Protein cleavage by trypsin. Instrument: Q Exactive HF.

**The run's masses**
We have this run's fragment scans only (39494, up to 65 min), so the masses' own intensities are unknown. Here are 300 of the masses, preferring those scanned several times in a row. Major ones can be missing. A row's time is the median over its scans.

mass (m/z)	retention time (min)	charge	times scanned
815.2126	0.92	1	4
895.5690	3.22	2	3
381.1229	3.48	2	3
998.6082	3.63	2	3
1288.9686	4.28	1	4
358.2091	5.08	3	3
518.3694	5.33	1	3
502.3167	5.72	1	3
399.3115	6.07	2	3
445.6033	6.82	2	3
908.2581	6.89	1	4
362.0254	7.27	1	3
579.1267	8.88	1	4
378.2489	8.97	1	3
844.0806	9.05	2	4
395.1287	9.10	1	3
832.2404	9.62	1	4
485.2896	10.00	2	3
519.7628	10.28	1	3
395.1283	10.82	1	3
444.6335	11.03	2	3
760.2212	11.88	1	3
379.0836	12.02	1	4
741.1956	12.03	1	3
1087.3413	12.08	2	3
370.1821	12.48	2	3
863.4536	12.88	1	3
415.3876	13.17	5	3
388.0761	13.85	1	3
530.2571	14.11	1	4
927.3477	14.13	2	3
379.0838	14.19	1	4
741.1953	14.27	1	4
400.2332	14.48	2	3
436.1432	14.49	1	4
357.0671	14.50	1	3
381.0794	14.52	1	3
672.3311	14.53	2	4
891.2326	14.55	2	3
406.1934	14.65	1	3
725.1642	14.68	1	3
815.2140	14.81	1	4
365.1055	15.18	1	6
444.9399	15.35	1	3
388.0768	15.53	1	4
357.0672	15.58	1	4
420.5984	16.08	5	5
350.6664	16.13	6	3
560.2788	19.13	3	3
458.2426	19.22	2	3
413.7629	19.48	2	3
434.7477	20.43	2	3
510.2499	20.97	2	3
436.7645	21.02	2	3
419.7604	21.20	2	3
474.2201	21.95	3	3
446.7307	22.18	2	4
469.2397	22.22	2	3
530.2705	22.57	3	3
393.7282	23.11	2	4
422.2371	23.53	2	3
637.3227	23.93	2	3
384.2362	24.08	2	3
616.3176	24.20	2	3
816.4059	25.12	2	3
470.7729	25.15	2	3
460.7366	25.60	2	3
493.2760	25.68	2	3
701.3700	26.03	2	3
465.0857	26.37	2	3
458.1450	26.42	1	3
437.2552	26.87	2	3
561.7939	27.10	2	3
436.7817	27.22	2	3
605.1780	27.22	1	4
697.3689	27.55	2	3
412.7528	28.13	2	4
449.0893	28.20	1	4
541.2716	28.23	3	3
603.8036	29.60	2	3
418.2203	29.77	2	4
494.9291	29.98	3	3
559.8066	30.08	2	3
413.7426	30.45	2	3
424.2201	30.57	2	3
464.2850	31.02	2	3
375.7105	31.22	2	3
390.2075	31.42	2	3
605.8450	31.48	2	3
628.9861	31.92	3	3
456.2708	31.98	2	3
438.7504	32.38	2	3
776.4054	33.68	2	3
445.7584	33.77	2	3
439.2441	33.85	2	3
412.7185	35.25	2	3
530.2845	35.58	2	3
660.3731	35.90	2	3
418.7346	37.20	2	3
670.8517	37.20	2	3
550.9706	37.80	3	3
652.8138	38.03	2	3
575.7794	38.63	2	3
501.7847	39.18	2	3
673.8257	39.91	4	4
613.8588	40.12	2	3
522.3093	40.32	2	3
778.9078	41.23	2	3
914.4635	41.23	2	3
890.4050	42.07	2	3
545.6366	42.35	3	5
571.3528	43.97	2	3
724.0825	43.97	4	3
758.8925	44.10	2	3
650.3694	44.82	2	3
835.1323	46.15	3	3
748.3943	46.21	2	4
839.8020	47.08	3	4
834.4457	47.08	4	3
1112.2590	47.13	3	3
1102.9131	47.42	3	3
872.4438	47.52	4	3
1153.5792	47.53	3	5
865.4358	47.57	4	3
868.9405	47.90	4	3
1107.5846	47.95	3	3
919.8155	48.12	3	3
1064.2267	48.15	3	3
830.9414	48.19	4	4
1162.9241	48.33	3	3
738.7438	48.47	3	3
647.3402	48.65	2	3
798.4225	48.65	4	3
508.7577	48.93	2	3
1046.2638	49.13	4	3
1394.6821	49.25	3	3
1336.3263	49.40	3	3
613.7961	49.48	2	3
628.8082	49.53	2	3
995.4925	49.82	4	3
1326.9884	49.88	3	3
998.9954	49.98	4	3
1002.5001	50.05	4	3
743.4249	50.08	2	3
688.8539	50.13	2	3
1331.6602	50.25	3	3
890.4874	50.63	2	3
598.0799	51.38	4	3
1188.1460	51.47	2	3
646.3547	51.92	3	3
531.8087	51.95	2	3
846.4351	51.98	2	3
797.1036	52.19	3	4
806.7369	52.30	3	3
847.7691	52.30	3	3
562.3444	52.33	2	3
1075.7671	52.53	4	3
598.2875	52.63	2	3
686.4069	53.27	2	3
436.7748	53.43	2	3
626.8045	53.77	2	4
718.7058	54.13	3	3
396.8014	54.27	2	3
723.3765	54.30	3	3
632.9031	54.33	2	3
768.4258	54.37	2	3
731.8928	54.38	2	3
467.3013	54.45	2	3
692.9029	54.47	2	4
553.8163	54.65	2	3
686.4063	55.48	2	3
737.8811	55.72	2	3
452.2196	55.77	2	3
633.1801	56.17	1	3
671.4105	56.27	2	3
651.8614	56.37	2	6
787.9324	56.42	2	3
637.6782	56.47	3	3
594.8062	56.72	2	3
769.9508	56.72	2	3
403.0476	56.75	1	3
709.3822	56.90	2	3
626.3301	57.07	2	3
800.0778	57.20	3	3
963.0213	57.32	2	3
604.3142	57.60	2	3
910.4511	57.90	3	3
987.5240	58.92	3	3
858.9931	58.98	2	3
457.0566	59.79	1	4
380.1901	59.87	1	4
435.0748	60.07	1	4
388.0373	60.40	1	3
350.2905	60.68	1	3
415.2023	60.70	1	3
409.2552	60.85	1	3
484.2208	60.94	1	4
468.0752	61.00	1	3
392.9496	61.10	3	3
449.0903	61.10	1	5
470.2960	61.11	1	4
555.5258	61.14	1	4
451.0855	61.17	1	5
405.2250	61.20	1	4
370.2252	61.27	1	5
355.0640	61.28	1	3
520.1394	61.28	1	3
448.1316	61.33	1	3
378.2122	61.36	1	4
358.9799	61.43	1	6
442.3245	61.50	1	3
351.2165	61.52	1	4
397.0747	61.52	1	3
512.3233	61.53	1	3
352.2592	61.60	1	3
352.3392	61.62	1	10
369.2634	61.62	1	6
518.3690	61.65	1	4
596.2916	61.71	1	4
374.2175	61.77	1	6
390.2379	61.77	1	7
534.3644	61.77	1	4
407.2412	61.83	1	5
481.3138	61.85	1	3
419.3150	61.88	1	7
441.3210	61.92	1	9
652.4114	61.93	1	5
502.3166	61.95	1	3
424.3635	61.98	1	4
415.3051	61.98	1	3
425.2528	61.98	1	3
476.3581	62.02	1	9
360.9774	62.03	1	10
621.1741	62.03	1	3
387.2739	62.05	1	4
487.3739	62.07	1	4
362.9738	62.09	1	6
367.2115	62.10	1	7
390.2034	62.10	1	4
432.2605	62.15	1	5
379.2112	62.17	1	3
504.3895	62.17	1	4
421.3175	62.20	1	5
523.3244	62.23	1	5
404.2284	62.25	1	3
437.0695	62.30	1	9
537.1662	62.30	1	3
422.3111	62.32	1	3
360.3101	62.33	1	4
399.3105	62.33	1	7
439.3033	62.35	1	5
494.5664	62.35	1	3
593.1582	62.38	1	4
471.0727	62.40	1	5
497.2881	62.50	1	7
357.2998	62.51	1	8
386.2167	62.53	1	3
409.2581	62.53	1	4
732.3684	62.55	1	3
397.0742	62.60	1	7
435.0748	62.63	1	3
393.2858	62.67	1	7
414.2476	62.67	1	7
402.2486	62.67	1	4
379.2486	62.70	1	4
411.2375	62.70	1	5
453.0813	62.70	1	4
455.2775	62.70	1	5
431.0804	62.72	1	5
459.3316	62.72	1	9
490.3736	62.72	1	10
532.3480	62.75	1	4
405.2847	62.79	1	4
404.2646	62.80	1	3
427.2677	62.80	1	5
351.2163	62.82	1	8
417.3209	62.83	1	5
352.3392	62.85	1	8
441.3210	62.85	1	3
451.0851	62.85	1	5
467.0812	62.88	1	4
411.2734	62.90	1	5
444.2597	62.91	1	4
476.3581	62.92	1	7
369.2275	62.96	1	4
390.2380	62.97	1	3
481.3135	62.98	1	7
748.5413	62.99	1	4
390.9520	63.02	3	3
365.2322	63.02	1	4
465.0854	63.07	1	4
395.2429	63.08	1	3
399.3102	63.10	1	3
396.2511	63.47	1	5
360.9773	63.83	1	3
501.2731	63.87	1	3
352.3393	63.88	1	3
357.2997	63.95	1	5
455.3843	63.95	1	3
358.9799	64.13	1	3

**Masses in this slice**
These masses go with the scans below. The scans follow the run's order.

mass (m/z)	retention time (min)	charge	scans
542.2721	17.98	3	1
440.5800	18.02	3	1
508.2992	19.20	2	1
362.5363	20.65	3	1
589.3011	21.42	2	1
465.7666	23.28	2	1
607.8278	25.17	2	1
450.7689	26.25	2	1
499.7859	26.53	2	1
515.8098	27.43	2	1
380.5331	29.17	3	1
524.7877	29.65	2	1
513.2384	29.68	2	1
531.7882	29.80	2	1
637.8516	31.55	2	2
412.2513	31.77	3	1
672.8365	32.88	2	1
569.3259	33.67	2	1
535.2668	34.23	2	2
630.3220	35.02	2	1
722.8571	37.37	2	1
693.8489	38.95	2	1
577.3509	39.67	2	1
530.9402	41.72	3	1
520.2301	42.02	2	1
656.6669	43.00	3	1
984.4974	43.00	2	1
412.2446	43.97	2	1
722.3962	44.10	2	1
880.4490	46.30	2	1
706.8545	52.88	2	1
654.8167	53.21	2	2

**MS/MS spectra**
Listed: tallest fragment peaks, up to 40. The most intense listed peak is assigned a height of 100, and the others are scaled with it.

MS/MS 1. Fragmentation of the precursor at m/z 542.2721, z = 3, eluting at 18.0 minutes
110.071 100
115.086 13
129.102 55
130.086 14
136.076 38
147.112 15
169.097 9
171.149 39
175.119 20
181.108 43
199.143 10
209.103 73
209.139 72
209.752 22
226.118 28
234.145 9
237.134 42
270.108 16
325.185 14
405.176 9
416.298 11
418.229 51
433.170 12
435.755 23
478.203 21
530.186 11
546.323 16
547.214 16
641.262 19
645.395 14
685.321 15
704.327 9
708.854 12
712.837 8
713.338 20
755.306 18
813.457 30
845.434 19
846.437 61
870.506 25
Identified fragments:
* 147.112 = y1
* 234.145 = y2
* 418.229 = y4
* 546.323 = y5
* 645.395 = y6
* 870.506 = y8
* 435.755 = y8++
* 708.854 = y13++
* 209.103 = b2
* 478.203 = b5
* 641.262 = b6
* 755.306 = b7
* 129.102 = y1-H2O
* 130.086 = y1-NH3
* 181.108 = a2
* 169.097 = internal-AP
* 226.118 = internal-PQ
* 270.108 = internal-PGD
* 325.185 = internal-PQV
* 433.170 = internal-PGDY
* 547.214 = internal-PGDYN
* 110.071 = H immonium
* 136.076 = Y immonium
Best match: HAPGDYNPQVKPSSK, probability 0.99

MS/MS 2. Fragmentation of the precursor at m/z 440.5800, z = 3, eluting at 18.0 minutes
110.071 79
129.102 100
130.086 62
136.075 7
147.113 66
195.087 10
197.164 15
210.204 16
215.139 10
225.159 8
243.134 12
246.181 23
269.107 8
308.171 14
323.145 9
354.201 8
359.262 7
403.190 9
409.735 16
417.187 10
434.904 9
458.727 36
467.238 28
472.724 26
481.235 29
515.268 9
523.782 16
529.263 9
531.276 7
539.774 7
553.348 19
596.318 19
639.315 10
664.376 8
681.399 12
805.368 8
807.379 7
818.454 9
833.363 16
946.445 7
Identified fragments:
* 147.113 = y1
* 246.181 = y2
* 359.262 = y3
* 553.348 = y5
* 681.399 = y6
* 818.454 = y7
* 409.735 = y7++
* 539.774 = y9++
* 596.318 = y10++
* 481.235 = b8++
* 129.102 = y1-H2O
* 130.086 = y1-NH3
* 664.376 = y6-NH3
* 225.159 = b2-NH3
* 354.201 = b3-NH3
* 807.379 = b7-NH3
* 472.724 = b8-NH3++
* 529.263 = b9-NH3++
* 434.904 = p-NH3+++
* 195.087 = internal-GH
* 215.139 = internal-LE-CO
* 243.134 = internal-LE
* 269.107 = internal-MH
* 308.171 = internal-GHL
* 323.145 = internal-HQG
* 110.071 = H immonium
Best match: KLEMHQGHLVK, probability 0.99

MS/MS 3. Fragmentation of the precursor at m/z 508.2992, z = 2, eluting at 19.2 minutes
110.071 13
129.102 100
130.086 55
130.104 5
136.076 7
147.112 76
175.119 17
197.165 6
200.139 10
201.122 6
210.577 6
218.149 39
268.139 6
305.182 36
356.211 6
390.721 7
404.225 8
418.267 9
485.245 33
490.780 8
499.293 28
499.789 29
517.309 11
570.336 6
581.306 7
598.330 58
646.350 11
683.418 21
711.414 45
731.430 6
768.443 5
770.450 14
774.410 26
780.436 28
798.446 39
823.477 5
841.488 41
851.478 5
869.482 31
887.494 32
Identified fragments:
* 147.112 = y1
* 218.149 = y2
* 305.182 = y3
* 418.267 = y4
* 731.430 = y7
* 485.245 = b4
* 598.330 = b5
* 711.414 = b6
* 798.446 = b7
* 869.482 = b8
* 129.102 = y1-H2O
* 130.086 = y1-NH3
* 200.139 = y2-H2O
* 201.122 = y2-NH3
* 268.139 = b2-NH3
* 581.306 = b5-NH3
* 780.436 = b7-H2O
* 390.721 = b7-H2O++
* 851.478 = b8-H2O
* 570.336 = a5
* 683.418 = a6
* 770.450 = a7
* 841.488 = a8
* 499.293 = p-H2O++
* 499.789 = p-NH3++
* 130.104 = y1-H2O iso1
Best match: QRAEILSAK, probability 0.99

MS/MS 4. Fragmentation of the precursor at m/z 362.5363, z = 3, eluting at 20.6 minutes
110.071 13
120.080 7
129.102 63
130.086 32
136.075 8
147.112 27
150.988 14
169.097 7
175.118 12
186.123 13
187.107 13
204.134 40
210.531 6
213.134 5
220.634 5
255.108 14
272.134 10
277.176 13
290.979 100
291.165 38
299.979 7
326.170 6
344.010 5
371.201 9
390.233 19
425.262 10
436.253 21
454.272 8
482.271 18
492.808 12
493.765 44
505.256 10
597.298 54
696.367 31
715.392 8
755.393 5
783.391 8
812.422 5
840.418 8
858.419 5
Identified fragments:
* 147.112 = y1
* 204.134 = y2
* 291.165 = y3
* 390.233 = y4
* 505.256 = y5
* 715.392 = y7
* 436.253 = y8++
* 493.765 = y9++
* 371.201 = b3
* 696.367 = b6
* 129.102 = y1-H2O
* 130.086 = y1-NH3
* 186.123 = y2-H2O
* 187.107 = a2
* 326.170 = internal-PLD
* 482.271 = internal-DRPL
Best match: VDRPLDVSGK, probability 0.99

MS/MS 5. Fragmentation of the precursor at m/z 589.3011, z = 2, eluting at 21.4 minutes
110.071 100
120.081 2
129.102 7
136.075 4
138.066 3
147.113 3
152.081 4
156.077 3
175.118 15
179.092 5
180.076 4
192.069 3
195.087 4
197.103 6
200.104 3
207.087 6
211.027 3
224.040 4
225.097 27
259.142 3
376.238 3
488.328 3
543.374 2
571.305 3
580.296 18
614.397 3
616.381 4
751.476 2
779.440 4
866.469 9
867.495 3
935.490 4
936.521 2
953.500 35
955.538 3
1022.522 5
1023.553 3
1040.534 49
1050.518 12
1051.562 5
Identified fragments:
* 175.118 = y1
* 616.381 = y5
* 779.440 = y6
* 866.469 = y7
* 953.500 = y8
* 1040.534 = y9
* 225.097 = b2
* 259.142 = y2-NH3
* 935.490 = y8-H2O
* 1022.522 = y9-H2O
* 207.087 = b2-H2O
* 197.103 = a2
* 580.296 = p-H2O++
* 110.071 = H immonium
* 136.075 = Y immonium
Best match: HSSSYQVLTR, probability 0.99

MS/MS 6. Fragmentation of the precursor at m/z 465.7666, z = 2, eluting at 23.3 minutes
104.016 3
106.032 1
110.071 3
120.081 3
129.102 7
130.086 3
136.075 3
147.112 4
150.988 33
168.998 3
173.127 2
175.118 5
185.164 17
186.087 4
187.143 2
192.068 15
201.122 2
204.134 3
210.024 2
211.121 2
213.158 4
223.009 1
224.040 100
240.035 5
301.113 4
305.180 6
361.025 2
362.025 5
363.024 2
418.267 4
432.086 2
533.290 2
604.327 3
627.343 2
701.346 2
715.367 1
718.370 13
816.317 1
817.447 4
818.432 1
Identified fragments:
* 147.112 = y1
* 204.134 = y2
* 305.180 = y3
* 418.267 = y4
* 533.290 = y5
* 604.327 = y6
* 718.370 = y7
* 213.158 = b2
* 129.102 = y1-H2O
* 130.086 = y1-NH3
* 201.122 = y4-NH3++
* 701.346 = y7-NH3
* 185.164 = a2
* 301.113 = internal-NAD
Best match: IVNADITGK, probability 0.99

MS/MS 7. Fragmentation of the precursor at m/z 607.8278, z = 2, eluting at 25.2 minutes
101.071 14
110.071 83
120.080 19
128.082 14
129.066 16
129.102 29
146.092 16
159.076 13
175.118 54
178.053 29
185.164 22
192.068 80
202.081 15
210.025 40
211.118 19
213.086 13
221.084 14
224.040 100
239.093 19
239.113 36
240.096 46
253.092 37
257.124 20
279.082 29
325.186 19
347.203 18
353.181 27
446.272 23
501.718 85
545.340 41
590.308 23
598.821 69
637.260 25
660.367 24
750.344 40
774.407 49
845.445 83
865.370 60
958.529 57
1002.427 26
Identified fragments:
* 175.118 = y1
* 347.203 = y3
* 446.272 = y4
* 545.340 = y5
* 660.367 = y6
* 774.407 = y7
* 845.445 = y8
* 958.529 = y9
* 257.124 = b2
* 239.113 = b2-H2O
* 240.096 = b2-NH3
* 353.181 = b3-NH3
* 101.071 = a1
* 598.821 = p-H2O++
Best match: QQIANDVVTAR, probability 0.99
Probable second peptide in the scan: VIHDISEMDR/2 at m/z 607.80, with y5 637.260, y6 750.344, y7 865.370, y8 1002.427

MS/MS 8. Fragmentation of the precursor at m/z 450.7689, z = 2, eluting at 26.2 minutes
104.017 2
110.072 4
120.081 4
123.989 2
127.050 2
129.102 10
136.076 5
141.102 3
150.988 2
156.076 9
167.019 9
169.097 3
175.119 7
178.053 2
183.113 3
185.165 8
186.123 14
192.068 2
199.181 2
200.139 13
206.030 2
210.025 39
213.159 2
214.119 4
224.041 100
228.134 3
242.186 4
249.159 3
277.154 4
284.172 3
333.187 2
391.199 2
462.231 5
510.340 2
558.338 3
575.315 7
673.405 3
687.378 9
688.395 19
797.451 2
Identified fragments:
* 156.076 = y1
* 284.172 = y2
* 510.340 = y4
* 673.405 = y5
* 228.134 = b2
* 391.199 = b3
* 200.139 = a2
* 110.072 = H immonium
* 136.076 = Y immonium
Best match: NLYIIKH, probability 0.90

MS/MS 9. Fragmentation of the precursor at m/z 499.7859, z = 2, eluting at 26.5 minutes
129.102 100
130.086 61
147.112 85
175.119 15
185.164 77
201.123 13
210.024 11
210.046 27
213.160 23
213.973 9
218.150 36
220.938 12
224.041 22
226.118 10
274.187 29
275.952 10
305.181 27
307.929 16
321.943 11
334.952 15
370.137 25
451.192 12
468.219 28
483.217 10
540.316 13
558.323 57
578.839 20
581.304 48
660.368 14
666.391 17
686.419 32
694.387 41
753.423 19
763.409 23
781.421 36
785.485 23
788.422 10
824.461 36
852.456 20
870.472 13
Against scan 3, this peptide measures about 17.03 Da lighter. The peaks in common include that scan's y1, y2 and y3. Moved by the same mass: that scan's b4 to 468.219, b5 to 581.304, b6 to 694.387, b7 to 781.421, b8 to 852.456.
Identified fragments:
* 147.112 = y1
* 218.150 = y2
* 305.181 = y3
* 468.219 = b4
* 581.304 = b5
* 694.387 = b6
* 781.421 = b7
* 852.456 = b8
* 129.102 = y1-H2O
* 130.086 = y1-NH3
* 201.123 = y2-NH3
* 451.192 = b4-NH3
* 763.409 = b7-H2O
* 666.391 = a6
* 753.423 = a7
* 824.461 = a8
Best match: (-17.03)-QRAEILSAK, probability 0.99

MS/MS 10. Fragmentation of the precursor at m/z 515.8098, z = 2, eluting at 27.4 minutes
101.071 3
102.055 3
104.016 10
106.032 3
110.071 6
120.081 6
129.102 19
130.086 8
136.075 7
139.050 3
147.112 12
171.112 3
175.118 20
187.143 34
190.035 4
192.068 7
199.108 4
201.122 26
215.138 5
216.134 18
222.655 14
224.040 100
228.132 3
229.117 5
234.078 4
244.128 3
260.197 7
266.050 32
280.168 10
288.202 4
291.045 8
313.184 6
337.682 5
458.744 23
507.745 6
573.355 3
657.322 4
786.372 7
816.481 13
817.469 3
Identified fragments:
* 147.112 = y1
* 260.197 = y2
* 573.355 = y5
* 816.481 = y7
* 215.138 = b2
* 129.102 = y1-H2O
* 130.086 = y1-NH3
* 313.184 = b6-NH3++
* 187.143 = a2
* 102.055 = E immonium
Best match: TIDKLAELK, probability 0.99

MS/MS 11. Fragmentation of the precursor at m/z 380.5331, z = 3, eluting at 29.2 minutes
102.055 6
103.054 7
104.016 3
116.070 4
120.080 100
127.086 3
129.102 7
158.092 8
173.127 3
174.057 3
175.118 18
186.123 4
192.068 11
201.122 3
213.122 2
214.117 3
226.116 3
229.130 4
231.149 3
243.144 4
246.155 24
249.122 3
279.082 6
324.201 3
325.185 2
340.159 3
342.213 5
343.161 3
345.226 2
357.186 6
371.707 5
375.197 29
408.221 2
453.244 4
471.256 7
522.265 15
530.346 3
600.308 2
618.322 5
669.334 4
Identified fragments:
* 175.118 = y1
* 246.155 = y2
* 375.197 = y3
* 522.265 = y4
* 669.334 = y5
* 243.144 = b2
* 342.213 = b3
* 471.256 = b4
* 618.322 = b5
* 158.092 = y1-NH3
* 229.130 = y2-NH3
* 357.186 = y3-H2O
* 226.116 = b2-NH3
* 324.201 = b3-H2O
* 325.185 = b3-NH3
* 453.244 = b4-H2O
* 600.308 = b5-H2O
* 186.123 = internal-NV-CO
* 214.117 = internal-NV
* 343.161 = internal-NVE
* 102.055 = E immonium
* 120.080 = F immonium
Best match: KNVEFFEAR, probability 0.99

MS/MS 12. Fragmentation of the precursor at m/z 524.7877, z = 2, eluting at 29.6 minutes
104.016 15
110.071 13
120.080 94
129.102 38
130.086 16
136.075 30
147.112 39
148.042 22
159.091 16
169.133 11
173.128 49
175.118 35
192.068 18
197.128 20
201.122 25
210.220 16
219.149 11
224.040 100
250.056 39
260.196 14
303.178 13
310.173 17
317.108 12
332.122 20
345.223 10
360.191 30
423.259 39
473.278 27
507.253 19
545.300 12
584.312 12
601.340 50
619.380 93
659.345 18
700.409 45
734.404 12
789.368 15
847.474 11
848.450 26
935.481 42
Identified fragments:
* 147.112 = y1
* 260.196 = y2
* 423.259 = y3
* 619.380 = y5
* 734.404 = y6
* 848.450 = y7
* 935.481 = y8
* 201.122 = b2
* 789.368 = b7
* 129.102 = y1-H2O
* 130.086 = y1-NH3
* 173.128 = a2
* 317.108 = internal-SND
* 360.191 = internal-PVY
* 136.075 = Y immonium
Best match: LSNDPVYLK, probability 0.99
Probable second peptide in the scan: DSFVQQGIR/2 at m/z 525.27, with y1 175.118, y3 345.223, y4 473.278, y5 601.340, y6 700.409, y7 847.474

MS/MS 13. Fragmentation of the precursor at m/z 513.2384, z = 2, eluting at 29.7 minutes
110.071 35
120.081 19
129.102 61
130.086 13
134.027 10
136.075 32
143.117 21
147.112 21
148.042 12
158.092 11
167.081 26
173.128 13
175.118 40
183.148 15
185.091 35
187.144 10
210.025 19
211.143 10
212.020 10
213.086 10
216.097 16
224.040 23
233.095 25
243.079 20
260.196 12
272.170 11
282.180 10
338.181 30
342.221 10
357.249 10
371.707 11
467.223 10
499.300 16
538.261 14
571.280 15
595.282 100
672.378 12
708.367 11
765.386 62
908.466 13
Identified fragments:
* 175.118 = y1
* 338.181 = y2
* 467.223 = y3
* 538.261 = y4
* 595.282 = y5
* 708.367 = y6
* 765.386 = y7
* 158.092 = y1-NH3
* 243.079 = b2-H2O
* 233.095 = a2
* 136.075 = Y immonium
Best match: EMGLGAEYR, probability 0.99

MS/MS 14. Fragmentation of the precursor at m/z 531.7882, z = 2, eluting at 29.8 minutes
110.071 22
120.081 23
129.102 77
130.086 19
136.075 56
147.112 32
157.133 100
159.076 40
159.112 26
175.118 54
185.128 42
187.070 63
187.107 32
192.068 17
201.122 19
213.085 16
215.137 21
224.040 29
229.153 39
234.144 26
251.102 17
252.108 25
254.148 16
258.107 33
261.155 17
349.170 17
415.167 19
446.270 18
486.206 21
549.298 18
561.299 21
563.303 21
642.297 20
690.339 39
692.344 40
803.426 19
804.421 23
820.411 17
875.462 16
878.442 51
Identified fragments:
* 147.112 = y1
* 234.144 = y2
* 349.170 = y3
* 563.303 = y5
* 692.344 = y6
* 878.442 = y8
* 185.128 = b2
* 129.102 = y1-H2O
* 130.086 = y1-NH3
* 254.148 = b3-H2O
* 157.133 = a2
Best match: ALSVETIDSK, probability 0.99

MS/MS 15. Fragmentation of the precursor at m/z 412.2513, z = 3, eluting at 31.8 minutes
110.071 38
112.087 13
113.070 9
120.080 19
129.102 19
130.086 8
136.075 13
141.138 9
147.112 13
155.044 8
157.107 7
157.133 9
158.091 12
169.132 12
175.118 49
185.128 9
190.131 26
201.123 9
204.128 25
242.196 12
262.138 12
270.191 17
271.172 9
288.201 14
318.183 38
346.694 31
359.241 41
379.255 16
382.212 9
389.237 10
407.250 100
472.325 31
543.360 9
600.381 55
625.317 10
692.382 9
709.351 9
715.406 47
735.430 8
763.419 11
Identified fragments:
* 175.118 = y1
* 288.201 = y2
* 359.241 = y3
* 472.325 = y4
* 543.360 = y5
* 600.381 = y6
* 715.406 = y7
* 270.191 = b2
* 407.250 = b3
* 204.128 = b3++
* 318.183 = b5++
* 692.382 = b6
* 346.694 = b6++
* 763.419 = b7
* 382.212 = b7++
* 157.107 = y1-H2O
* 158.091 = y1-NH3
* 271.172 = y2-NH3
* 389.237 = b3-H2O
* 242.196 = a2
* 379.255 = a3
* 157.133 = internal-AL-CO
* 185.128 = internal-AL
* 110.071 = H immonium
* 112.087 = R-NH3 immonium
Best match: RIHLDGALALR, probability 0.99

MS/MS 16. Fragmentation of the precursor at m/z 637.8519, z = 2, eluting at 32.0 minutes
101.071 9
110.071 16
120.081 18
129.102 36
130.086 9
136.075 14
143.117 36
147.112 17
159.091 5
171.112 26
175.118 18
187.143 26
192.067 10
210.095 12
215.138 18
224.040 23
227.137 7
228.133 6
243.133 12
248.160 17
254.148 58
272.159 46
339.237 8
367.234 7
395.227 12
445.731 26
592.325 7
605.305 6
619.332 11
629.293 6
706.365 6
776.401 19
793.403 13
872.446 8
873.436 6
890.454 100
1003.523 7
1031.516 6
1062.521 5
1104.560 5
Identified fragments:
* 147.112 = y1
* 592.325 = y6
* 706.365 = y7
* 793.403 = y8
* 890.454 = y9
* 445.731 = y9++
* 171.112 = b2
* 272.159 = b3
* 129.102 = y1-H2O
* 130.086 = y1-NH3
* 872.446 = y9-H2O
* 254.148 = b3-H2O
* 367.234 = b4-H2O
* 143.117 = a2
* 187.143 = internal-IT-CO
* 215.138 = internal-IT
Best match: GITLPSNSTGSLK, probability 0.99

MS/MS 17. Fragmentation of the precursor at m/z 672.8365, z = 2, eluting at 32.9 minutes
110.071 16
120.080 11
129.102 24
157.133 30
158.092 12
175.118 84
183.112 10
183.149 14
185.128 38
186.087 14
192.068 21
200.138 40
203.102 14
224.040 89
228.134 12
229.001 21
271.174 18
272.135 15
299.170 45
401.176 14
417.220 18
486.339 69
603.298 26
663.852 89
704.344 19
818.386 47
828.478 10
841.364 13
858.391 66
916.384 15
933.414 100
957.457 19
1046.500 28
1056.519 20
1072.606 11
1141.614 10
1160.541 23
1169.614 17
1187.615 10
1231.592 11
Identified fragments:
* 175.118 = y1
* 417.220 = y3
* 603.298 = y4
* 704.344 = y5
* 818.386 = y6
* 933.414 = y7
* 1046.500 = y8
* 1160.541 = y9
* 185.128 = b2
* 299.170 = b3
* 158.092 = y1-NH3
* 916.384 = y7-NH3
* 157.133 = a2
* 271.174 = a3
* 186.087 = internal-AN
* 200.138 = internal-NI-CO
* 228.134 = internal-NI
Best match: LANIDNTWNQR, probability 0.99
Probable second peptide in the scan: RDEQTLDVVLR/2 at m/z 672.37, with b2 272.135, b3 401.176, y4 486.339, b7 858.391, b8 957.457, b10 1169.614, y10 1187.615

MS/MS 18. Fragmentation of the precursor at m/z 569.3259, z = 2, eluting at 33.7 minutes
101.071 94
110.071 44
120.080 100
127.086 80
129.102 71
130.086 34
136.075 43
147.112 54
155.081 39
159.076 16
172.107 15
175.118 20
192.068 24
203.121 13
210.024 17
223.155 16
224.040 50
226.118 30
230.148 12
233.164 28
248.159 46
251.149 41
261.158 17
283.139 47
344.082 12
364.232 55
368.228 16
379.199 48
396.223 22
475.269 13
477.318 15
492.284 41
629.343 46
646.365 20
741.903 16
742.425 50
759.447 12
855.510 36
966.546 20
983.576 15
Identified fragments:
* 147.112 = y1
* 248.159 = y2
* 379.199 = y3
* 492.284 = y4
* 629.343 = y5
* 742.425 = y6
* 855.510 = y7
* 155.081 = b2
* 283.139 = b3
* 396.223 = b4
* 646.365 = b6
* 759.447 = b7
* 129.102 = y1-H2O
* 130.086 = y1-NH3
* 230.148 = y2-H2O
* 966.546 = y8-NH3
* 127.086 = a2
* 368.228 = a4
* 223.155 = internal-LH-CO
* 226.118 = internal-PQ
* 251.149 = internal-LH
* 364.232 = internal-LLH
* 477.318 = internal-LLHI
* 101.071 = Q immonium
* 110.071 = H immonium
Best match: GPQLLHIMTK, probability 0.99

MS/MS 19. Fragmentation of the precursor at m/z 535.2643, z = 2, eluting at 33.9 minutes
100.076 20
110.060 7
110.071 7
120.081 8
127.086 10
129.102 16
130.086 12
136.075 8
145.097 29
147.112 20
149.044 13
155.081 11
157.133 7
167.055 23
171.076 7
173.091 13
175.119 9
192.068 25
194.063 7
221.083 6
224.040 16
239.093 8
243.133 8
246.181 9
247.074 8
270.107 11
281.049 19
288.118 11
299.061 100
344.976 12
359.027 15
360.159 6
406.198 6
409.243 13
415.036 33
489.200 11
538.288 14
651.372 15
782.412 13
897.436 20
Identified fragments:
* 147.112 = y1
* 246.181 = y2
* 409.243 = y3
* 538.288 = y4
* 651.372 = y5
* 782.412 = y6
* 897.436 = y7
* 173.091 = b2
* 288.118 = b3
* 129.102 = y1-H2O
* 130.086 = y1-NH3
* 155.081 = b2-H2O
* 270.107 = b3-H2O
* 145.097 = a2
* 360.159 = internal-DMI
* 406.198 = internal-IEY
* 489.200 = internal-DMIE
* 136.075 = Y immonium
Best match: ATDMIEYVK, probability 0.99

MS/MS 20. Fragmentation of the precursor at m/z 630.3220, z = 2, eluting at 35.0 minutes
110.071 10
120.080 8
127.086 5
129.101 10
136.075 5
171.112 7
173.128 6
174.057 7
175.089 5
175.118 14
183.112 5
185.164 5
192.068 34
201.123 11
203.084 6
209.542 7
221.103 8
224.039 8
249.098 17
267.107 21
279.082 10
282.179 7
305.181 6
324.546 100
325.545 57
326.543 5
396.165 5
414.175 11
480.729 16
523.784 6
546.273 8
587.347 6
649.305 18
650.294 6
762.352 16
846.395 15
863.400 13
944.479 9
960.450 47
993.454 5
Identified fragments:
* 175.118 = y1
* 587.347 = y5
* 944.479 = y9
* 203.084 = b2
* 175.089 = a2
Best match: AMIANGDIGEIR, probability 0.60

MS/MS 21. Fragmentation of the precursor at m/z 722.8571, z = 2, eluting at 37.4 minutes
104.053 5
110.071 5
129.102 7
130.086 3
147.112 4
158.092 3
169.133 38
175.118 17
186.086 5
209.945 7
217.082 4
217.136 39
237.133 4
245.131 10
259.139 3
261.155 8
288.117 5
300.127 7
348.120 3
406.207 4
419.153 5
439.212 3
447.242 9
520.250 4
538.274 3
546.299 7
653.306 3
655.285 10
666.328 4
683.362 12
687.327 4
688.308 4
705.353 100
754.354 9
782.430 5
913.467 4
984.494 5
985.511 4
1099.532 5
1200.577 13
Identified fragments:
* 147.112 = y1
* 261.155 = y2
* 546.299 = y4
* 683.362 = y5
* 782.430 = y6
* 913.467 = y7
* 984.494 = y8
* 1099.532 = y9
* 1200.577 = y10
* 245.131 = b2
* 129.102 = y1-H2O
* 130.086 = y1-NH3
* 217.136 = a2
* 288.117 = internal-TDA
* 348.120 = internal-MTD
* 439.212 = internal-AMVH
* 104.053 = M immonium
* 110.071 = H immonium
Best match: IMTDAMVHVWNK, probability 0.99

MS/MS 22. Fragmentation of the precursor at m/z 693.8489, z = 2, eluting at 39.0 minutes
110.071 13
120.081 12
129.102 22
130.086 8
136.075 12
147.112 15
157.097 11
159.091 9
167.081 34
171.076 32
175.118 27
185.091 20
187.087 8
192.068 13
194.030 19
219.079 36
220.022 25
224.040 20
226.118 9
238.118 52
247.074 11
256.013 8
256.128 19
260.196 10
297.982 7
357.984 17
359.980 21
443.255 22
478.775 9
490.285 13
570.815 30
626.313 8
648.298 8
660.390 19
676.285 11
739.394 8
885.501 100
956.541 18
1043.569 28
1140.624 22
Identified fragments:
* 147.112 = y1
* 260.196 = y2
* 490.285 = y4
* 660.390 = y6
* 885.501 = y8
* 443.255 = y8++
* 956.541 = y9
* 478.775 = y9++
* 1043.569 = y10
* 1140.624 = y11
* 570.815 = y11++
* 247.074 = b2
* 129.102 = y1-H2O
* 130.086 = y1-NH3
* 219.079 = a2
* 157.097 = internal-PS-CO
* 167.081 = internal-PS-H2O
* 185.091 = internal-PS
* 226.118 = internal-PQ
* 238.118 = internal-PSA-H2O
* 256.128 = internal-PSA
* 626.313 = internal-PQGLTE
Best match: DMPSAPQGLTELK, probability 0.99

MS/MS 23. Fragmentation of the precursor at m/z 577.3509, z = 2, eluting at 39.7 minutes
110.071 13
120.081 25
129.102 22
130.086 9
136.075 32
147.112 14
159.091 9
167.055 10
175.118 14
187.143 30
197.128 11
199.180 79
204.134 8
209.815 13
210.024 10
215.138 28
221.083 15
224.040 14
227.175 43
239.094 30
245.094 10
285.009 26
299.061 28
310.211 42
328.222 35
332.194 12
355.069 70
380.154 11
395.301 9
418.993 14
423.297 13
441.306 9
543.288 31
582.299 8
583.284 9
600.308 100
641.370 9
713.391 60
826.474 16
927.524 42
Identified fragments:
* 147.112 = y1
* 204.134 = y2
* 332.194 = y4
* 543.288 = y6
* 600.308 = y7
* 713.391 = y8
* 826.474 = y9
* 927.524 = y10
* 227.175 = b2
* 328.222 = b3
* 441.306 = b4
* 129.102 = y1-H2O
* 130.086 = y1-NH3
* 583.284 = y7-NH3
* 310.211 = b3-H2O
* 423.297 = b4-H2O
* 199.180 = a2
* 187.143 = internal-LT-CO
* 197.128 = internal-LT-H2O
* 215.138 = internal-LT
Best match: ILTLLGPNGAGK, probability 0.99

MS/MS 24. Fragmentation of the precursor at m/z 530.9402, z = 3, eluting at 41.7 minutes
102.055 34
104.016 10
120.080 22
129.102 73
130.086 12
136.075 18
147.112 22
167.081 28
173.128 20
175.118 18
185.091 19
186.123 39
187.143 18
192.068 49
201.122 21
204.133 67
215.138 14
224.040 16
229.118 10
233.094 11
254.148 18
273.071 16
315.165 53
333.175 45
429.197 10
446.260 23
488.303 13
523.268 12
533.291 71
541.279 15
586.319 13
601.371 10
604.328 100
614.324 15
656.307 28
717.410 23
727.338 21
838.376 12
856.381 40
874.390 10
Identified fragments:
* 147.112 = y1
* 204.133 = y2
* 333.175 = y3
* 446.260 = y4
* 533.291 = y5
* 604.328 = y6
* 717.410 = y7
* 874.390 = b8
* 129.102 = y1-H2O
* 130.086 = y1-NH3
* 186.123 = y2-H2O
* 315.165 = y3-H2O
* 586.319 = y6-H2O
* 541.279 = b5-H2O
* 656.307 = b6-H2O
* 727.338 = b7-H2O
* 856.381 = b8-H2O
* 102.055 = a1
* 233.094 = a2
* 173.128 = internal-SI-CO
* 201.122 = internal-SI
* 229.118 = internal-LD
* 429.197 = internal-LDAE
Best match: EMGKLDAEIASIEGK, probability 0.99

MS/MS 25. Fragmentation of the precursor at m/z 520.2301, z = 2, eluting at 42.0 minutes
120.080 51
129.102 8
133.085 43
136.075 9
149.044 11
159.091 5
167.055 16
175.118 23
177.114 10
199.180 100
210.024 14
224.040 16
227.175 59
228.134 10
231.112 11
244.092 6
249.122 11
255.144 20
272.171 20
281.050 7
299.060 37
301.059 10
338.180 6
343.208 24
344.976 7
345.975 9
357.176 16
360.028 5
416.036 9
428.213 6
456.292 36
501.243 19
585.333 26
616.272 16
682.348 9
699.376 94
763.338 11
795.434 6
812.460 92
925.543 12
Identified fragments:
* 175.118 = y1
* 338.180 = y2
* 501.243 = y3
* 616.272 = y4
* 763.338 = y5
* 249.122 = a2
* 120.080 = F immonium
* 136.075 = Y immonium
Best match: EFFDYYR, probability 0.90
Probable second peptide in the scan: LLINELAPR/2 at m/z 519.82, with b2 227.175, y2 272.171, y3 343.208, y4 456.292, y5 585.333, y6 699.376, y7 812.460, y8 925.543

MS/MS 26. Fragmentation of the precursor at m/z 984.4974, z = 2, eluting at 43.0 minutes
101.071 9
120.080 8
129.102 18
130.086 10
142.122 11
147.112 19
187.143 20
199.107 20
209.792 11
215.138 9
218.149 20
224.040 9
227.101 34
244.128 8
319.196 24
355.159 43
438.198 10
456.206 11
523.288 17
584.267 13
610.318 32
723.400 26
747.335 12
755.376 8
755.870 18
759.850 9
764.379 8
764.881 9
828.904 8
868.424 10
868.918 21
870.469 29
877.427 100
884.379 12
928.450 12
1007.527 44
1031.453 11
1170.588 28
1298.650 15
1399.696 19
Identified fragments:
* 147.112 = y1
* 218.149 = y2
* 319.196 = y3
* 523.288 = y5
* 610.318 = y6
* 723.400 = y7
* 870.469 = y8
* 1007.527 = y9
* 1170.588 = y10
* 1298.650 = y11
* 1399.696 = y12
* 764.379 = y13++
* 828.904 = y14++
* 877.427 = y15++
* 215.138 = b2
* 129.102 = y1-H2O
* 130.086 = y1-NH3
* 755.376 = y13-H2O++
* 755.870 = y13-NH3++
* 868.424 = y15-H2O++
* 868.918 = y15-NH3++
* 187.143 = a2
* 199.107 = internal-TP
* 227.101 = internal-PE
* 355.159 = internal-PEQ
* 456.206 = internal-TPEQ
* 584.267 = internal-PEQTQ
* 101.071 = Q immonium
* 120.080 = F immonium
* 764.881 = y13++ iso1
Best match: LTPEQTQYHFLSGFTAK, probability 0.99

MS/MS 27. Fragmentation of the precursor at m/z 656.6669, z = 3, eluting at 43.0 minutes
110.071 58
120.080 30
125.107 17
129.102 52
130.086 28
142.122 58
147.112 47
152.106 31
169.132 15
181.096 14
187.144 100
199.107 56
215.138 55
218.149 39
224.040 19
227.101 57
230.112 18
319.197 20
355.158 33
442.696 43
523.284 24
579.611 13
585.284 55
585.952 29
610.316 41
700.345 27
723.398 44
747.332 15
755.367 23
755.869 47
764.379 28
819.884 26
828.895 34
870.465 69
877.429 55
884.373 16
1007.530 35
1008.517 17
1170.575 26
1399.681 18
Same neutral mass as scan 26, in a different charge state and at about the same time. Recurring here: that scan's y7, y8, y9, y10, y12, y13++, y14++ and y15++.
Identified fragments:
* 147.112 = y1
* 218.149 = y2
* 319.197 = y3
* 523.284 = y5
* 610.316 = y6
* 723.398 = y7
* 870.465 = y8
* 1007.530 = y9
* 1170.575 = y10
* 1399.681 = y12
* 700.345 = y12++
* 764.379 = y13++
* 828.895 = y14++
* 877.429 = y15++
* 585.284 = y15+++
* 215.138 = b2
* 129.102 = y1-H2O
* 130.086 = y1-NH3
* 755.367 = y13-H2O++
* 755.869 = y13-NH3++
* 819.884 = y14-H2O++
* 187.144 = a2
* 181.096 = internal-TP-H2O
* 199.107 = internal-TP
* 227.101 = internal-PE
* 230.112 = internal-QT
* 355.158 = internal-PEQ
* 747.332 = internal-PEQTQY
* 110.071 = H immonium
* 120.080 = F immonium
Best match: LTPEQTQYHFLSGFTAK, probability 0.99

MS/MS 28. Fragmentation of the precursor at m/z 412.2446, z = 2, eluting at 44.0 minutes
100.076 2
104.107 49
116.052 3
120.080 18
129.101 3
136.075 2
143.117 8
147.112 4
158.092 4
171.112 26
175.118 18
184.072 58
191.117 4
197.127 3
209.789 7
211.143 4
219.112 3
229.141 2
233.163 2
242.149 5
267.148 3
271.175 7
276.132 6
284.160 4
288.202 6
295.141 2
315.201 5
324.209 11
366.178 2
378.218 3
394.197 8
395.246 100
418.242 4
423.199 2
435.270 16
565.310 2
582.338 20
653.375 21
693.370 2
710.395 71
Identified fragments:
* 175.118 = y1
* 288.202 = y2
* 435.270 = y3
* 582.338 = y4
* 653.375 = y5
* 710.395 = y6
* 171.112 = b2
* 242.149 = b3
* 158.092 = y1-NH3
* 271.175 = y2-NH3
* 418.242 = y3-NH3
* 565.310 = y4-NH3
* 693.370 = y6-NH3
* 143.117 = a2
* 191.117 = internal-AF-CO
* 219.112 = internal-AF
* 267.148 = internal-FF-CO
* 276.132 = internal-GAF
* 295.141 = internal-FF
* 366.178 = internal-AFF
* 423.199 = internal-GAFF
* 120.080 = F immonium
Best match: LGAFFIR, probability 0.99

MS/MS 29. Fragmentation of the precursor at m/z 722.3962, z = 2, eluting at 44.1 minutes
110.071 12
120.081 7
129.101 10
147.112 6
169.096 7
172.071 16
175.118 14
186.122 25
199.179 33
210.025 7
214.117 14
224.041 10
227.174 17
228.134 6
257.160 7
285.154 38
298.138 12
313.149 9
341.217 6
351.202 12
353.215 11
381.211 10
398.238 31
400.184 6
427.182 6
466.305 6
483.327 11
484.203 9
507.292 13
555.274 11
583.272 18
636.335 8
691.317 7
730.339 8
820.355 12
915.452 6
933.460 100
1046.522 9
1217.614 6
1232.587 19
Identified fragments:
* 147.112 = y1
* 351.202 = y3
* 507.292 = y5
* 636.335 = y6
* 933.460 = y9
* 1217.614 = y12
* 227.174 = b2
* 341.217 = b3
* 398.238 = b4
* 129.101 = y1-H2O
* 186.122 = y2-H2O
* 915.452 = y9-H2O
* 381.211 = b4-NH3
* 199.179 = a2
* 169.096 = internal-PA
* 172.071 = internal-NG
* 228.134 = internal-LN
* 285.154 = internal-LNG
* 298.138 = internal-PAE
* 427.182 = internal-PAEE
* 484.203 = internal-PAEEG
* 583.272 = internal-PAEEGV
* 120.081 = F immonium
Best match: LLNGIPAEEGVFGK, probability 0.99

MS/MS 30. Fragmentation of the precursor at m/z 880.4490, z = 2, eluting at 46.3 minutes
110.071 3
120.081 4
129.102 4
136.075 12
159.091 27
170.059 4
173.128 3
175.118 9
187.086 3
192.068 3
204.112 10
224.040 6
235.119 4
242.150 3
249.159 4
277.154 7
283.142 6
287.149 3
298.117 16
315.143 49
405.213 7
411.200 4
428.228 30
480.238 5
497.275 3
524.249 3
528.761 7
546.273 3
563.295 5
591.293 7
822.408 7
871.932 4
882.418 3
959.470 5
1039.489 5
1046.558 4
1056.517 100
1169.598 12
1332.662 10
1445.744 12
Identified fragments:
* 175.118 = y1
* 524.249 = y4
* 822.408 = y7
* 959.470 = y8
* 480.238 = y8++
* 1056.517 = y9
* 528.761 = y9++
* 1169.598 = y10
* 1332.662 = y11
* 1445.744 = y12
* 315.143 = b2
* 428.228 = b3
* 591.293 = b4
* 1039.489 = y9-NH3
* 298.117 = b2-NH3
* 411.200 = b3-NH3
* 287.149 = a2
* 563.295 = a4
* 871.932 = p-NH3++
* 235.119 = internal-PH
* 242.150 = internal-QL
* 249.159 = internal-LY-CO
* 277.154 = internal-LY
* 405.213 = internal-QLY
* 110.071 = H immonium
* 136.075 = Y immonium
* 159.091 = W immonium
Best match: WQLYIPHNLAYGER, probability 0.99

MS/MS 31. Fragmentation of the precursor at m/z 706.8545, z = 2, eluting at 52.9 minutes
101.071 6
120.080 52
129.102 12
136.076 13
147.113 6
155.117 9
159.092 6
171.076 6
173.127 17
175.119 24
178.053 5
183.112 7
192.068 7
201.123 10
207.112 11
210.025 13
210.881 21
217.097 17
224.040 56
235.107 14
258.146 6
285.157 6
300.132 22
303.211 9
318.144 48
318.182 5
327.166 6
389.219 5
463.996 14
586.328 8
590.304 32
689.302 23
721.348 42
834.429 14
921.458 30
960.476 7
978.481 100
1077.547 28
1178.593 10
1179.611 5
Identified fragments:
* 175.119 = y1
* 590.304 = y5
* 721.348 = y6
* 834.429 = y7
* 921.458 = y8
* 978.481 = y9
* 1077.547 = y10
* 1178.593 = y11
* 235.107 = b2
* 960.476 = y9-H2O
* 217.097 = b2-H2O
* 318.144 = b3-H2O
* 207.112 = a2
* 173.127 = internal-TV-CO
* 183.112 = internal-TV-H2O
* 201.123 = internal-TV
* 258.146 = internal-TVG
* 285.157 = internal-GNL
* 120.080 = F immonium
Best match: FSTVGSLMGNLMR, probability 0.99

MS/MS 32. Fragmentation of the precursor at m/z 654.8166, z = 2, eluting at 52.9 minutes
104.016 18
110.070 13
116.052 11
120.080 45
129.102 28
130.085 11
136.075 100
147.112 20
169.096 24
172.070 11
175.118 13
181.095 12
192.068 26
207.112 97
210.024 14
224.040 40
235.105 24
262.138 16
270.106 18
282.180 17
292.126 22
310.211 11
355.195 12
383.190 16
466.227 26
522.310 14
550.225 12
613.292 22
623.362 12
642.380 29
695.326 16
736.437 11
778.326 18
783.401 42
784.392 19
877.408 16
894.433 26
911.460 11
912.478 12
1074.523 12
Identified fragments:
* 147.112 = y1
* 262.138 = y2
* 466.227 = y4
* 613.292 = y5
* 783.401 = y7
* 911.460 = y8
* 1074.523 = y9
* 235.105 = b2
* 129.102 = y1-H2O
* 130.085 = y1-NH3
* 894.433 = y8-NH3
* 207.112 = a2
* 292.126 = internal-YQ
* 120.080 = F immonium
* 136.075 = Y immonium
Best match: SFYQGLFGFDK, probability 0.99

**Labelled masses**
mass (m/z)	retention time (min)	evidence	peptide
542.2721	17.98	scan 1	HAPGDYNPQVKPSSK
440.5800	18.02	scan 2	KLEMHQGHLVK
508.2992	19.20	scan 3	QRAEILSAK
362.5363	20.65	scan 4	VDRPLDVSGK
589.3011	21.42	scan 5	HSSSYQVLTR
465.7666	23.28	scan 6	IVNADITGK
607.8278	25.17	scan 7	QQIANDVVTAR
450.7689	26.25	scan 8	NLYIIKH
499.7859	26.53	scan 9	(-17.03)-QRAEILSAK
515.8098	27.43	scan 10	TIDKLAELK
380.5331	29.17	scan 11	KNVEFFEAR
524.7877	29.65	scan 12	LSNDPVYLK
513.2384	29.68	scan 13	EMGLGAEYR
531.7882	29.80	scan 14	ALSVETIDSK
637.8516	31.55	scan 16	GITLPSNSTGSLK
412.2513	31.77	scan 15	RIHLDGALALR
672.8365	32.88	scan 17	LANIDNTWNQR
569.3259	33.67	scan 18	GPQLLHIMTK
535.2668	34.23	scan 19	ATDMIEYVK
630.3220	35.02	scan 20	AMIANGDIGEIR (uncertain)
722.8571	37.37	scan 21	IMTDAMVHVWNK
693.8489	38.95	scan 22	DMPSAPQGLTELK
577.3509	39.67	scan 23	ILTLLGPNGAGK
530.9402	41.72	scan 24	EMGKLDAEIASIEGK
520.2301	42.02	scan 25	EFFDYYR
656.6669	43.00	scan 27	LTPEQTQYHFLSGFTAK
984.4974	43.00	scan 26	LTPEQTQYHFLSGFTAK
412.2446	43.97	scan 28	LGAFFIR
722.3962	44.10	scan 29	LLNGIPAEEGVFGK
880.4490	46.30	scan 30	WQLYIPHNLAYGER
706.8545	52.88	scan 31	FSTVGSLMGNLMR
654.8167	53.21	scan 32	SFYQGLFGFDK